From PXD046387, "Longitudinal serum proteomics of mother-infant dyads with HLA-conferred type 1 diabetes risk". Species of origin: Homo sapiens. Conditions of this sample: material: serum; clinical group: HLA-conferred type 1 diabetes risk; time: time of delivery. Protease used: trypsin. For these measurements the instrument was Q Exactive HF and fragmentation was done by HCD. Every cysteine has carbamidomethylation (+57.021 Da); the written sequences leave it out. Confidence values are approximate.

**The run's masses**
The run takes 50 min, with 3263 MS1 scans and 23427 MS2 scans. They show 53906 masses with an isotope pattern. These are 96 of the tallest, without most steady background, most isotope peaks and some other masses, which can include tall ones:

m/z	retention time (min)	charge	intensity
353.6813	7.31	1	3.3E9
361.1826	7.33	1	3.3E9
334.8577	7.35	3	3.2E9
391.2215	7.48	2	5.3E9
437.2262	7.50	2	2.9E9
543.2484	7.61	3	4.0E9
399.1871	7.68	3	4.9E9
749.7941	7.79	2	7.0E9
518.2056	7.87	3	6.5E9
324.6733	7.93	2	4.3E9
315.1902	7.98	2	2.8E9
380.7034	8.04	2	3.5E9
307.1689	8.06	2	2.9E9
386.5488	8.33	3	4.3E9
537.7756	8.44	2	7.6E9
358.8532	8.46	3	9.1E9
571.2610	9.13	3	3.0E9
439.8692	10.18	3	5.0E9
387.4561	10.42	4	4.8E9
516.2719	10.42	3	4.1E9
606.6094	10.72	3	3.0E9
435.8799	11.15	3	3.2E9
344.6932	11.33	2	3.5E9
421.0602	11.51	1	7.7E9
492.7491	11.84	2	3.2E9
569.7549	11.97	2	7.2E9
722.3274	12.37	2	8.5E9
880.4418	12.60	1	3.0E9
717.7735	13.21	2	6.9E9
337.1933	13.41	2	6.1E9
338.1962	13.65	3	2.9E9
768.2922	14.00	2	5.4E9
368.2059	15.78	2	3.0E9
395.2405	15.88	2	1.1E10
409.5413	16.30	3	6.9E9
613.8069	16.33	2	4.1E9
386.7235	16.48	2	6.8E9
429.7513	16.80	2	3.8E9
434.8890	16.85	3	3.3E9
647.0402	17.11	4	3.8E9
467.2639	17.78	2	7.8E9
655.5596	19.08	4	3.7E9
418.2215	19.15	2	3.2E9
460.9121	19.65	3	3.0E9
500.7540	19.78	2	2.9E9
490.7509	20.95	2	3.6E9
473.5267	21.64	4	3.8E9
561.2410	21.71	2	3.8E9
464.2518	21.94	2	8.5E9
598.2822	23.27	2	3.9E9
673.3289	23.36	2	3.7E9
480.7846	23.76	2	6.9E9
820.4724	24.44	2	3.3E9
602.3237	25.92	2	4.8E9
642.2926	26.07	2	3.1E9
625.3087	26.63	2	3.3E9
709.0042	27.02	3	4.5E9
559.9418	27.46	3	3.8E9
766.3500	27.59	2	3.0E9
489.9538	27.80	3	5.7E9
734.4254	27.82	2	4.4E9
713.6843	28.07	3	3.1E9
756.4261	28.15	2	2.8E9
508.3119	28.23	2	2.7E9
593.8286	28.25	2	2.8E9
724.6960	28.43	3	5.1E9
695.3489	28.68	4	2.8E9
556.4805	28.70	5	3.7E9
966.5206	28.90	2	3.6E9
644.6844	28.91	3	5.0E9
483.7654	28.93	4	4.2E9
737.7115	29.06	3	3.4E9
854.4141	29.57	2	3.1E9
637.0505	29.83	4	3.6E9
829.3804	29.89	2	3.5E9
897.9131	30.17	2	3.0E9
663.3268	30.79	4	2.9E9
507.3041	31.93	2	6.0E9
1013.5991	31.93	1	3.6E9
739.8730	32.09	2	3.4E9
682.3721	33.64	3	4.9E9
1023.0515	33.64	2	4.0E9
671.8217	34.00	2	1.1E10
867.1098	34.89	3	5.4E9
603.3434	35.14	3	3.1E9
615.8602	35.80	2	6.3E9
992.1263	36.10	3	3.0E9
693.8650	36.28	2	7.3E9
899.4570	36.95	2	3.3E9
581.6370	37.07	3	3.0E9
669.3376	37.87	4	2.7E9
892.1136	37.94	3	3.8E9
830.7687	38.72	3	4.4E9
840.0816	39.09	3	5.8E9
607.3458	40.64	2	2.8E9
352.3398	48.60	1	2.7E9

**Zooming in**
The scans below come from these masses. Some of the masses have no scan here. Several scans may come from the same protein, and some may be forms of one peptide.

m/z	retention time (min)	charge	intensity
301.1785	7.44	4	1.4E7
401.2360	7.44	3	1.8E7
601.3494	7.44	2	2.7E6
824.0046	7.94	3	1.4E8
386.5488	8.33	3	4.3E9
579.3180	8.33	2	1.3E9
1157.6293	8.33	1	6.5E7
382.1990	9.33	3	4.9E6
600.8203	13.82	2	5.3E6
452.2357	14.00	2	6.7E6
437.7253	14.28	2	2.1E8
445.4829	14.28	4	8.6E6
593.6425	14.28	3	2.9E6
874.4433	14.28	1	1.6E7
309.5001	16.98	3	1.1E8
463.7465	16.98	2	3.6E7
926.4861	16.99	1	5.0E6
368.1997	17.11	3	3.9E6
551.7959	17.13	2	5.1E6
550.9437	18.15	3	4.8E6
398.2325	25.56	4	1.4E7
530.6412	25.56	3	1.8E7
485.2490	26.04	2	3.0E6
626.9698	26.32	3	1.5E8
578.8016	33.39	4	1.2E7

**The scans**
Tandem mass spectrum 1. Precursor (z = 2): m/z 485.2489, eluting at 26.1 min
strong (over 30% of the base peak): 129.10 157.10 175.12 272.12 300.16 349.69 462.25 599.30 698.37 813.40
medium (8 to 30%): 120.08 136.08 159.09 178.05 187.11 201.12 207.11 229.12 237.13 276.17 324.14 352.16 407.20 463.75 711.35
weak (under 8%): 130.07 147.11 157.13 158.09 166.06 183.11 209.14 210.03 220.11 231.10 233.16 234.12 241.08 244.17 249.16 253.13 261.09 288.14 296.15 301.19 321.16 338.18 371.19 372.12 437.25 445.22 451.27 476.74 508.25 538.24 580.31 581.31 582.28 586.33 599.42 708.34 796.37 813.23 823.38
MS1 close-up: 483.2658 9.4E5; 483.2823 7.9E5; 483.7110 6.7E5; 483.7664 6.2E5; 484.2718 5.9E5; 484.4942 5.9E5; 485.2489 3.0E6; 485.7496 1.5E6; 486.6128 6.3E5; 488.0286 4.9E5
Leading candidate: (+43.01)-IDVHWTR (prob. 0.85)
From: Zinc-alpha-2-glycoprotein (AZGP1, P25311)
Assigned peaks: 175.12 -> y1+; 276.17 -> y2+; 462.25 -> y3+; 599.30 -> y4+; 300.16 -> y4++; 698.37 -> y5+; 349.69 -> y5++; 813.40 -> y6+; 407.20 -> y6++; 157.10 -> b1+; 272.12 -> b2+; 371.19 -> b3+; 508.25 -> b4+; 158.09 -> y1-NH3+; 445.22 -> y3-NH3+; 582.28 -> y4-NH3+; 796.37 -> y6-NH3+; 129.10 -> a1+; 476.74 -> precursor-NH3++; 209.14 -> VH-CO internal; 237.13 -> VH internal; 288.14 -> WT internal; 296.15 -> HW-CO internal; 324.14 -> HW internal; 352.16 -> DVH internal; 538.24 -> DVHW internal; 159.09 -> imm(W)

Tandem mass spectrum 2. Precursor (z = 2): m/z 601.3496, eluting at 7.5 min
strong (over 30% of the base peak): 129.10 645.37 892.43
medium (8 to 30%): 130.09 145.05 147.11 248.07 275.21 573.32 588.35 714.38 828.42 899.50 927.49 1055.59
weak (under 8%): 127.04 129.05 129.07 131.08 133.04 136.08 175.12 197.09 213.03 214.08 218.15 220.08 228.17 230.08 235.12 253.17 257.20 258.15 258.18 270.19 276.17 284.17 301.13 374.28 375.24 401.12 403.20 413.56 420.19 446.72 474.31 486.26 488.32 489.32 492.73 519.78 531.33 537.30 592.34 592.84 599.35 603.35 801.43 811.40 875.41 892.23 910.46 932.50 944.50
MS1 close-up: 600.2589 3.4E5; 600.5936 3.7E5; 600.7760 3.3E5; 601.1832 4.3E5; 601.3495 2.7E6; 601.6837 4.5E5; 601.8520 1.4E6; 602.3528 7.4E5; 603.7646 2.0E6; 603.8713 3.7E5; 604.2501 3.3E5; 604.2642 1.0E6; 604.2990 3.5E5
Leading candidate: LRSEIDNVKK (prob. 0.99)
From: Keratin, type II cytoskeletal 1 (KRT1, P04264) (or a close relative), a common contaminant
Assigned peaks: 147.11 -> y1+; 275.21 -> y2+; 374.28 -> y3+; 488.32 -> y4+; 603.35 -> y5+; 932.50 -> y8+; 270.19 -> b2+; 486.26 -> b4+; 599.35 -> b5+; 714.38 -> b6+; 828.42 -> b7+; 927.49 -> b8+; 1055.59 -> b9+; 129.10 -> y1-H2O+; 130.09 -> y1-NH3+; 257.20 -> y2-H2O+; 258.18 -> y2-NH3+; 253.17 -> b2-NH3+; 811.40 -> b7-NH3+; 910.46 -> b8-NH3+; 519.78 -> b9-NH3++; 899.50 -> a8+; 592.34 -> precursor-H2O++; 592.84 -> precursor-NH3++

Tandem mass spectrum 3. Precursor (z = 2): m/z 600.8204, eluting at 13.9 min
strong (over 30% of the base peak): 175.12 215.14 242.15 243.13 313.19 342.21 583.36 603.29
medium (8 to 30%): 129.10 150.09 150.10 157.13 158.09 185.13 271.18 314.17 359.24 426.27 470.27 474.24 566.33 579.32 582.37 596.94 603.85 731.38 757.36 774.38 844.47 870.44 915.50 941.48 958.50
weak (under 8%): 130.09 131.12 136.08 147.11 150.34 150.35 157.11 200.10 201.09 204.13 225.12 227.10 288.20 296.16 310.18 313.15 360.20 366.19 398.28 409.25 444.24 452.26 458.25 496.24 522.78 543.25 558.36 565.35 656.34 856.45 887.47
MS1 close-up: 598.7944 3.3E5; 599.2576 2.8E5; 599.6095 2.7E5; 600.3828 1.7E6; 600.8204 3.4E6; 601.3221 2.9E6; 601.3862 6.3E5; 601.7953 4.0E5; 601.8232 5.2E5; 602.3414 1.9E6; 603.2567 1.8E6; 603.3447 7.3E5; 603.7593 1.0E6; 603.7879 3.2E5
Leading candidate: LEALK(+43.01)ENGGAR (prob. 0.85)
From: Apolipoprotein A-I (APOA1, P02647)
Assigned peaks: 175.12 -> y1+; 360.20 -> y4+; 474.24 -> y5+; 603.29 -> y6+; 774.38 -> y7+; 887.47 -> y8+; 444.24 -> y8++; 958.50 -> y9+; 243.13 -> b2+; 314.17 -> b3+; 157.11 -> y1-H2O+; 158.09 -> y1-NH3+; 757.36 -> y7-NH3+; 870.44 -> y8-NH3+; 941.48 -> y9-NH3+; 225.12 -> b2-H2O+; 296.16 -> b3-H2O+; 215.14 -> a2+; 157.13 -> AL-CO internal; 185.13 -> AL internal; 201.09 -> EA internal

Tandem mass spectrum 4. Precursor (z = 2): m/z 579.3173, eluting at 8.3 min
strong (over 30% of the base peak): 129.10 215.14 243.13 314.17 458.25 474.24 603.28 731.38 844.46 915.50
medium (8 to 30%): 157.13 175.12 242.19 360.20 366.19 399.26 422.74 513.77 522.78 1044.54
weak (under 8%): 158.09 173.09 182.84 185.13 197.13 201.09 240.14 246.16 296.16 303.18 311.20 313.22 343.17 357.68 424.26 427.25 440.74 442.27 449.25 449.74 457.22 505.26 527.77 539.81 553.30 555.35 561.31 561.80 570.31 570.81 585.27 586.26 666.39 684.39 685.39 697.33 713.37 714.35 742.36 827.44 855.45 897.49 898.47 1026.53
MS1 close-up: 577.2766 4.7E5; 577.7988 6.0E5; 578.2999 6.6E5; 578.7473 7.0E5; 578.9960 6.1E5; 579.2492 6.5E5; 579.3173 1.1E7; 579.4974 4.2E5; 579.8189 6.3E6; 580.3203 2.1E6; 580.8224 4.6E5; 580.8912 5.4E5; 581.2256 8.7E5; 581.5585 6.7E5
Relative to scan 3, the neutral mass is about 43.01 Da lighter. The peaks in common include scan 3's b2+, b3+, y1+, y4+, y5+ and y6+. Moved by the same mass, divided by the ion's charge: scan 3's y7+ to 731.38, y8+ to 844.46, y8++ to 422.74, y9+ to 915.50.
Leading candidate: LEALKENGGAR (prob. 0.99)
From: Apolipoprotein A-I (APOA1, P02647)
Assigned peaks: 175.12 -> y1+; 246.16 -> y2+; 303.18 -> y3+; 360.20 -> y4+; 474.24 -> y5+; 603.28 -> y6+; 731.38 -> y7+; 366.19 -> y7++; 844.46 -> y8+; 422.74 -> y8++; 915.50 -> y9+; 458.25 -> y9++; 1044.54 -> y10+; 522.78 -> y10++; 243.13 -> b2+; 314.17 -> b3+; 427.25 -> b4+; 555.35 -> b5+; 684.39 -> b6+; 855.45 -> b8+; 158.09 -> y1-NH3+; 343.17 -> y4-NH3+; 457.22 -> y5-NH3+; 585.27 -> y6-H2O+; 586.26 -> y6-NH3+; 713.37 -> y7-H2O+; 714.35 -> y7-NH3+; 357.68 -> y7-NH3++; 827.44 -> y8-NH3+; 897.49 -> y9-H2O+; 898.47 -> y9-NH3+; 449.25 -> y9-H2O++; 449.74 -> y9-NH3++; 1026.53 -> y10-H2O+; 513.77 -> y10-H2O++; 296.16 -> b3-H2O+; 666.39 -> b6-H2O+; 215.14 -> a2+; 399.26 -> a4+; 570.31 -> precursor-H2O++; 570.81 -> precursor-NH3++; 157.13 -> AL-CO internal; 173.09 -> EA-CO internal; 185.13 -> AL internal; 201.09 -> EA internal; 242.19 -> LK internal; 313.22 -> ALK internal; 442.27 -> EALK internal

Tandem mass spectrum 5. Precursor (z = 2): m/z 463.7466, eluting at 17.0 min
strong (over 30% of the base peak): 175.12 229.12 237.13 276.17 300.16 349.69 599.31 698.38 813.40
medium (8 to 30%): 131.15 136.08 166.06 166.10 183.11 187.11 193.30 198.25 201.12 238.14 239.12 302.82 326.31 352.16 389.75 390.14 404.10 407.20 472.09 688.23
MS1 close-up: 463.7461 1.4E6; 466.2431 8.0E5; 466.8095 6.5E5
Against scan 1, this peptide measures about 43.00 Da lighter. The peaks in common include scan 1's y1+, y2+, y4+, y4++, y5+, y5++, y6+ and y6++. Shifted by that mass: scan 1's b2+ to 229.12.
Leading candidate: IDVHWTR (prob. 0.98)
From: Zinc-alpha-2-glycoprotein (AZGP1, P25311)
Assigned peaks: 175.12 -> y1+; 276.17 -> y2+; 599.31 -> y4+; 300.16 -> y4++; 698.38 -> y5+; 349.69 -> y5++; 813.40 -> y6+; 407.20 -> y6++; 229.12 -> b2+; 201.12 -> a2+; 237.13 -> VH internal; 352.16 -> DVH internal; 238.14 -> VH internal iso1

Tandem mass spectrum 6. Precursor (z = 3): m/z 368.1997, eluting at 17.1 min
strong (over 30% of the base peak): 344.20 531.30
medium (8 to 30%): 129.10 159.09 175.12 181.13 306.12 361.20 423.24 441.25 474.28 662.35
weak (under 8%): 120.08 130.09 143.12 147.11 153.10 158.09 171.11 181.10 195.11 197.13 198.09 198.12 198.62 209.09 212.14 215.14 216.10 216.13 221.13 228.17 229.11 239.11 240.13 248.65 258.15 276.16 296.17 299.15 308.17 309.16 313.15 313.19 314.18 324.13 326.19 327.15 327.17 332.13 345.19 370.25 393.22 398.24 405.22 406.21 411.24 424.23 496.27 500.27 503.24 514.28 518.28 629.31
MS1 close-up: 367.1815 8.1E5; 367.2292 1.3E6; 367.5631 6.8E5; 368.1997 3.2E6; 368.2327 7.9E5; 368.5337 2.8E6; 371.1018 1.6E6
Leading candidate: KSQPMGLWR (prob. 0.99)
From: Zinc-alpha-2-glycoprotein (AZGP1, P25311)
Assigned peaks: 175.12 -> y1+; 361.20 -> y2+; 474.28 -> y3+; 531.30 -> y4+; 662.35 -> y5+; 216.13 -> b2+; 441.25 -> b4+; 221.13 -> b4++; 629.31 -> b6+; 158.09 -> y1-NH3+; 514.28 -> y4-NH3+; 198.12 -> b2-H2O+; 326.19 -> b3-H2O+; 327.17 -> b3-NH3+; 423.24 -> b4-H2O+; 143.12 -> GL-CO internal; 171.11 -> GL internal; 198.09 -> SQ-H2O internal; 216.10 -> SQ internal; 313.15 -> SQP internal; 159.09 -> imm(W)

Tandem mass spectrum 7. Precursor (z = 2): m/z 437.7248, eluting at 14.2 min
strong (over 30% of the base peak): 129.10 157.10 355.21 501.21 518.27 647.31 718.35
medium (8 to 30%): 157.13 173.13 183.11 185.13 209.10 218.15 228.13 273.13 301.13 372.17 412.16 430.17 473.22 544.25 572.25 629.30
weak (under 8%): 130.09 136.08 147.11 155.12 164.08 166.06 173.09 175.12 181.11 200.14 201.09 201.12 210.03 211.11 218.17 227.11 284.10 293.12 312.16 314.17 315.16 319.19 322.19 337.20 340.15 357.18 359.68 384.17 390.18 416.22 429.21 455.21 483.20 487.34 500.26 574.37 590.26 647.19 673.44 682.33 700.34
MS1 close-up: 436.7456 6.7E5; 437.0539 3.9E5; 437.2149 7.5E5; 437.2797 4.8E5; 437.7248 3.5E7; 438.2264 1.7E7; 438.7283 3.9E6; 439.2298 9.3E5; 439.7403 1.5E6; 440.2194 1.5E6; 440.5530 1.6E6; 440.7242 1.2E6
Leading candidate: (+43.01)-LAEYHAK (prob. 0.85)
From: Apolipoprotein A-I (APOA1, P02647)
Assigned peaks: 147.11 -> y1+; 218.15 -> y2+; 355.21 -> y3+; 518.27 -> y4+; 647.31 -> y5+; 718.35 -> y6+; 359.68 -> y6++; 157.10 -> b1+; 228.13 -> b2+; 357.18 -> b3+; 130.09 -> y1-NH3+; 201.12 -> y2-NH3+; 337.20 -> y3-H2O+; 500.26 -> y4-H2O+; 629.30 -> y5-H2O+; 315.16 -> y5-H2O++; 700.34 -> y6-H2O+; 129.10 -> a1+; 200.14 -> a2+; 429.21 -> precursor-NH3++; 173.09 -> AE-CO internal; 181.11 -> HA-CO internal; 201.09 -> AE internal; 209.10 -> HA internal; 273.13 -> YH-CO internal; 301.13 -> YH internal; 372.17 -> YHA internal; 412.16 -> EYH-H2O internal; 430.17 -> EYH internal; 501.21 -> AEYH internal; 136.08 -> imm(Y)

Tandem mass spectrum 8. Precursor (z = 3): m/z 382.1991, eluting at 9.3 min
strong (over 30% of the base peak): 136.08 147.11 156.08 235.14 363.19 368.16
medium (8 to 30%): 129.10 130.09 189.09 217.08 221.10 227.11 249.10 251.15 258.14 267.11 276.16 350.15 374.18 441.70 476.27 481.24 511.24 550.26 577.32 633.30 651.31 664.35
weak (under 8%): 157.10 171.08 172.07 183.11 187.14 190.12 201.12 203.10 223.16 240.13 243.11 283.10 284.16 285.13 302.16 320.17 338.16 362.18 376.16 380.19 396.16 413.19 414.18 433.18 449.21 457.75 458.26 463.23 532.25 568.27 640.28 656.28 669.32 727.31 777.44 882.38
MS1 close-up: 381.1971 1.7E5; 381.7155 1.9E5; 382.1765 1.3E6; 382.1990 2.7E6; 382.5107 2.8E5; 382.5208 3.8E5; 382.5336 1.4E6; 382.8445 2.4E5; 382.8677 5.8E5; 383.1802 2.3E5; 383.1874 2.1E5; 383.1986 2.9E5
Leading candidate: TEHLSTLSEK (prob. 0.99)
From: Apolipoprotein A-I (APOA1, P02647)
Assigned peaks: 147.11 -> y1+; 276.16 -> y2+; 363.19 -> y3+; 476.27 -> y4+; 577.32 -> y5+; 664.35 -> y6+; 777.44 -> y7+; 457.75 -> y8++; 368.16 -> b3+; 481.24 -> b4+; 568.27 -> b5+; 669.32 -> b6+; 129.10 -> y1-H2O+; 130.09 -> y1-NH3+; 258.14 -> y2-H2O+; 458.26 -> y4-H2O+; 350.15 -> b3-H2O+; 463.23 -> b4-H2O+; 550.26 -> b5-H2O+; 651.31 -> b6-H2O+; 203.10 -> a2+; 171.08 -> ST-H2O internal; 183.11 -> LS-H2O internal; 189.09 -> ST internal; 201.12 -> LS internal; 217.08 -> SE internal; 223.16 -> HL-CO internal; 249.10 -> EH-H2O internal; 251.15 -> HL internal; 267.11 -> EH internal; 362.18 -> EHL-H2O internal; 380.19 -> EHL internal

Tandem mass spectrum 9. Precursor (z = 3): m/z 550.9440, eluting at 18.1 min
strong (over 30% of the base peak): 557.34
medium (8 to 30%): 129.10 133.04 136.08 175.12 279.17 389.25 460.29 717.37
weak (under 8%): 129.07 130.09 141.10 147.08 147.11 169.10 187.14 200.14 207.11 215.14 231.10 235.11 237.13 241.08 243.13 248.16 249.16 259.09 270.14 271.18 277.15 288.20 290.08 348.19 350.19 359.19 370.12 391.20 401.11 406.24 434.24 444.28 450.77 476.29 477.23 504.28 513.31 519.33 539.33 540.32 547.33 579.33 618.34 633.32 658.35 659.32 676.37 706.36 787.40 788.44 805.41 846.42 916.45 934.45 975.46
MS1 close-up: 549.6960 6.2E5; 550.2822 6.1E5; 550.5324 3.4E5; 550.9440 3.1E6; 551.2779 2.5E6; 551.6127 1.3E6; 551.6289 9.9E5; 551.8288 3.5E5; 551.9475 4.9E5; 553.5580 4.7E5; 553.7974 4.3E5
Leading candidate: AKAYLEEECPATLR (prob. 0.99)
From: Zinc-alpha-2-glycoprotein (AZGP1, P25311)
Assigned peaks: 175.12 -> y1+; 288.20 -> y2+; 389.25 -> y3+; 460.29 -> y4+; 557.34 -> y5+; 279.17 -> y5++; 717.37 -> y6+; 359.19 -> y6++; 846.42 -> y7+; 975.46 -> y8+; 200.14 -> b2+; 271.18 -> b3+; 434.24 -> b4+; 547.33 -> b5+; 676.37 -> b6+; 805.41 -> b7+; 934.45 -> b8+; 539.33 -> y5-H2O+; 540.32 -> y5-NH3+; 350.19 -> y6-H2O++; 658.35 -> b6-H2O+; 787.40 -> b7-H2O+; 916.45 -> b8-H2O+; 519.33 -> a5+; 141.10 -> PA-CO internal; 169.10 -> PA internal; 187.14 -> TL-CO internal; 207.11 -> AY-CO internal; 215.14 -> TL internal; 231.10 -> EE-CO internal; 235.11 -> AY internal; 241.08 -> EE-H2O internal; 243.13 -> LE internal; 249.16 -> YL-CO internal; 259.09 -> EE internal; 277.15 -> YL internal; 290.08 -> EC internal; 348.19 -> AYL internal; 476.29 -> KAYL internal; 477.23 -> AYLE internal; 133.04 -> imm(C(cam)); 136.08 -> imm(Y)

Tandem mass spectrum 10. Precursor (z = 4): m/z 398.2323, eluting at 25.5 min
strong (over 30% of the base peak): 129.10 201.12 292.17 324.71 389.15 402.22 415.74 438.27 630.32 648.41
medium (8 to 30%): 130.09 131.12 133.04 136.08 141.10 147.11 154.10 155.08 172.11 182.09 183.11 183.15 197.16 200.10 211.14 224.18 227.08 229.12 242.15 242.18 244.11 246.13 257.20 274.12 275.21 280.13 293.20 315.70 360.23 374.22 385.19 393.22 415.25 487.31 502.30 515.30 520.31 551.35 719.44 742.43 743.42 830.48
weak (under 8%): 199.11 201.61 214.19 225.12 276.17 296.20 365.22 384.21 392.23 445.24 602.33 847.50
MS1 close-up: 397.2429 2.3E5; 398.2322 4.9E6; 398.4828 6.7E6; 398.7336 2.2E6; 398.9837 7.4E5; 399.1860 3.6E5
Leading candidate: KICLDLQAPLYKK (prob. 0.99)
From: Platelet factor 4 (PF4, P02776)
Assigned peaks: 147.11 -> y1+; 275.21 -> y2+; 438.27 -> y3+; 551.35 -> y4+; 648.41 -> y5+; 324.71 -> y5++; 719.44 -> y6+; 360.23 -> y6++; 847.50 -> y7+; 242.18 -> b2+; 402.22 -> b3+; 201.61 -> b3++; 515.30 -> b4+; 630.32 -> b5+; 743.42 -> b6+; 129.10 -> y1-H2O+; 130.09 -> y1-NH3+; 257.20 -> y2-H2O+; 830.48 -> y7-NH3+; 415.74 -> y7-NH3++; 224.18 -> b2-H2O+; 384.21 -> b3-H2O+; 385.19 -> b3-NH3+; 214.19 -> a2+; 374.22 -> a3+; 487.31 -> a4+; 602.33 -> a5+; 172.11 -> QA-CO internal; 183.15 -> PL-CO internal; 200.10 -> QA internal; 201.12 -> LD-CO internal; 211.14 -> PL internal; 229.12 -> LD internal; 242.15 -> LQ internal; 246.13 -> IC-CO internal; 274.12 -> IC internal; 292.17 -> YK internal; 389.15 -> CLD internal; 445.24 -> APLY internal; 502.30 -> PLYK internal; 133.04 -> imm(C(cam)); 136.08 -> imm(Y)

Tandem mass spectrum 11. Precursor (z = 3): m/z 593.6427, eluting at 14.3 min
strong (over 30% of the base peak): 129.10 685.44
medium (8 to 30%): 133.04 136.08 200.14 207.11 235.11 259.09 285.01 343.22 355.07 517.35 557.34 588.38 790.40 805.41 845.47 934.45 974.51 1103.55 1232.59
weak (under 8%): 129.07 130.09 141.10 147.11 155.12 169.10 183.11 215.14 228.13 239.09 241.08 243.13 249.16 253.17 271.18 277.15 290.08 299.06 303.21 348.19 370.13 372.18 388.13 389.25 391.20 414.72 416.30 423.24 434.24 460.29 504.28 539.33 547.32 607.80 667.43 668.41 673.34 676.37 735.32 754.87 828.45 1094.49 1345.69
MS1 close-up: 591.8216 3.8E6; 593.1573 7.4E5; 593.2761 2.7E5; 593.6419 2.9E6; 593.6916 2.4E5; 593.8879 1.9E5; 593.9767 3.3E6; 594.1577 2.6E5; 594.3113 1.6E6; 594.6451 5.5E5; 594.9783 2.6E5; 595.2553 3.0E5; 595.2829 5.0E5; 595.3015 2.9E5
Relative to scan 9, this peptide measures about 128.10 Da heavier. Shared peaks include scan 9's b2+, b3+, b4+, b5+, b6+, b7+ and b8+. Shifted by that mass: that scan's y1+ to 303.21 (y2+ here), y2+ to 416.30 (y3+ here), y3+ to 517.35 (y4+ here), y4+ to 588.38 (y5+ here), y5+ to 685.44 (y6+ here).
Leading candidate: AKAYLEEECPATLRK (prob. 0.99)
From: Zinc-alpha-2-glycoprotein (AZGP1, P25311)
Assigned peaks: 147.11 -> y1+; 303.21 -> y2+; 416.30 -> y3+; 517.35 -> y4+; 588.38 -> y5+; 685.44 -> y6+; 343.22 -> y6++; 845.47 -> y7+; 423.24 -> y7++; 974.51 -> y8+; 1103.55 -> y9+; 1232.59 -> y10+; 673.34 -> y11++; 754.87 -> y12++; 790.40 -> y13++; 200.14 -> b2+; 271.18 -> b3+; 434.24 -> b4+; 547.32 -> b5+; 676.37 -> b6+; 805.41 -> b7+; 934.45 -> b8+; 1094.49 -> b9+; 129.10 -> y1-H2O+; 130.09 -> y1-NH3+; 667.43 -> y6-H2O+; 668.41 -> y6-NH3+; 828.45 -> y7-NH3+; 414.72 -> y7-NH3++; 607.80 -> y10-H2O++; 183.11 -> b2-NH3+; 253.17 -> b3-H2O+; 141.10 -> PA-CO internal; 169.10 -> PA internal; 207.11 -> AY-CO internal; 215.14 -> TL internal; 235.11 -> AY internal; 241.08 -> EE-H2O internal; 243.13 -> LE internal; 249.16 -> YL-CO internal; 259.09 -> EE internal; 277.15 -> YL internal; 290.08 -> EC internal; 348.19 -> AYL internal; 370.13 -> EEE-H2O internal; 372.18 -> LEE internal; 388.13 -> EEE internal; 539.33 -> PATLR internal; 133.04 -> imm(C(cam)); 136.08 -> imm(Y)

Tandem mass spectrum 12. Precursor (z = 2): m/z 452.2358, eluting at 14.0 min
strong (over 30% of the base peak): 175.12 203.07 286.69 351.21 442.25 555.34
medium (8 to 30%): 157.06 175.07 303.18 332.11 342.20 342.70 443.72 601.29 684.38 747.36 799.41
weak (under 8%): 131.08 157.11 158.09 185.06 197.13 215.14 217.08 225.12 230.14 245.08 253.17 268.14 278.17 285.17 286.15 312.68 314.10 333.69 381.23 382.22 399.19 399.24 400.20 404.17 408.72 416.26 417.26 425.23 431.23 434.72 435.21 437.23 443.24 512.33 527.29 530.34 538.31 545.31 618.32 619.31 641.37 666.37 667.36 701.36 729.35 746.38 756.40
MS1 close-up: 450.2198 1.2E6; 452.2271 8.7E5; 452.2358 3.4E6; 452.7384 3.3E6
Leading candidate: SDELRQR (prob. 0.98)
From: Apolipoprotein A-I (APOA1, P02647)
Assigned peaks: 175.12 -> y1+; 303.18 -> y2+; 286.69 -> y4++; 351.21 -> y5++; 408.72 -> y6++; 203.07 -> b2+; 332.11 -> b3+; 601.29 -> b5+; 729.35 -> b6+; 157.11 -> y1-H2O+; 158.09 -> y1-NH3+; 285.17 -> y2-H2O+; 286.15 -> y2-NH3+; 442.25 -> y3-NH3+; 555.34 -> y4-NH3+; 278.17 -> y4-NH3++; 684.38 -> y5-NH3+; 342.20 -> y5-H2O++; 342.70 -> y5-NH3++; 799.41 -> y6-NH3+; 185.06 -> b2-H2O+; 314.10 -> b3-H2O+; 175.07 -> a2+; 701.36 -> a6+; 443.72 -> precursor-NH3++; 217.08 -> DE-CO internal; 245.08 -> DE internal; 527.29 -> ELRQ internal

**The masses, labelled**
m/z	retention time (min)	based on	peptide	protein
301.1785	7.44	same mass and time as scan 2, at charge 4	LRSEIDNVKK	KRT1 (or a close relative), a contaminant
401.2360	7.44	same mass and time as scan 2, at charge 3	LRSEIDNVKK	KRT1 (or a close relative), a contaminant
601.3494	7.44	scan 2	LRSEIDNVKK	KRT1 (or a close relative), a contaminant
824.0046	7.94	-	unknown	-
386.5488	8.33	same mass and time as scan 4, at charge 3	LEALKENGGAR	APOA1
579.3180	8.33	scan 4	LEALKENGGAR	APOA1
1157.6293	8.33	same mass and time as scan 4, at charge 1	LEALKENGGAR	APOA1
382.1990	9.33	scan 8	TEHLSTLSEK	APOA1
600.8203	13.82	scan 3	LEALK(+43.01)ENGGAR	APOA1
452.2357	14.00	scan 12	SDELRQR	APOA1
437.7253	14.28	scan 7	(+43.01)-LAEYHAK	APOA1
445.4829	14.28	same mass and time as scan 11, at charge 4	AKAYLEEECPATLRK	AZGP1
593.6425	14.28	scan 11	AKAYLEEECPATLRK	AZGP1
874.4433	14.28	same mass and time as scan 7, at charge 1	(+43.01)-LAEYHAK	APOA1
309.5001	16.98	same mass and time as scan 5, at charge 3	IDVHWTR	AZGP1
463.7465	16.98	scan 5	IDVHWTR	AZGP1
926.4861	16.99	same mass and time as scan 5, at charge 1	IDVHWTR	AZGP1
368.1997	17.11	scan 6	KSQPMGLWR	AZGP1
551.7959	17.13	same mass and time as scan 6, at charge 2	KSQPMGLWR	AZGP1
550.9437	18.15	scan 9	AKAYLEEECPATLR	AZGP1
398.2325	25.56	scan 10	KICLDLQAPLYKK	PF4
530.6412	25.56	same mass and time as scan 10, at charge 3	KICLDLQAPLYKK	PF4
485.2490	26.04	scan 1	(+43.01)-IDVHWTR	AZGP1
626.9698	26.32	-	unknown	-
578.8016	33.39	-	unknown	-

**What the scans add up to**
- Scans 1, 5, 6, 9 and 11: 4 peptides of Zinc-alpha-2-glycoprotein (AZGP1, P25311). These scans cover residues 67-75, 178-192 and 235-241 of its 298 residues.
- Scans 3, 4, 7, 8 and 12: 4 peptides of Apolipoprotein A-I (APOA1, P02647). These scans cover residues 191-197, 202-219 and 221-230 of its 267 residues.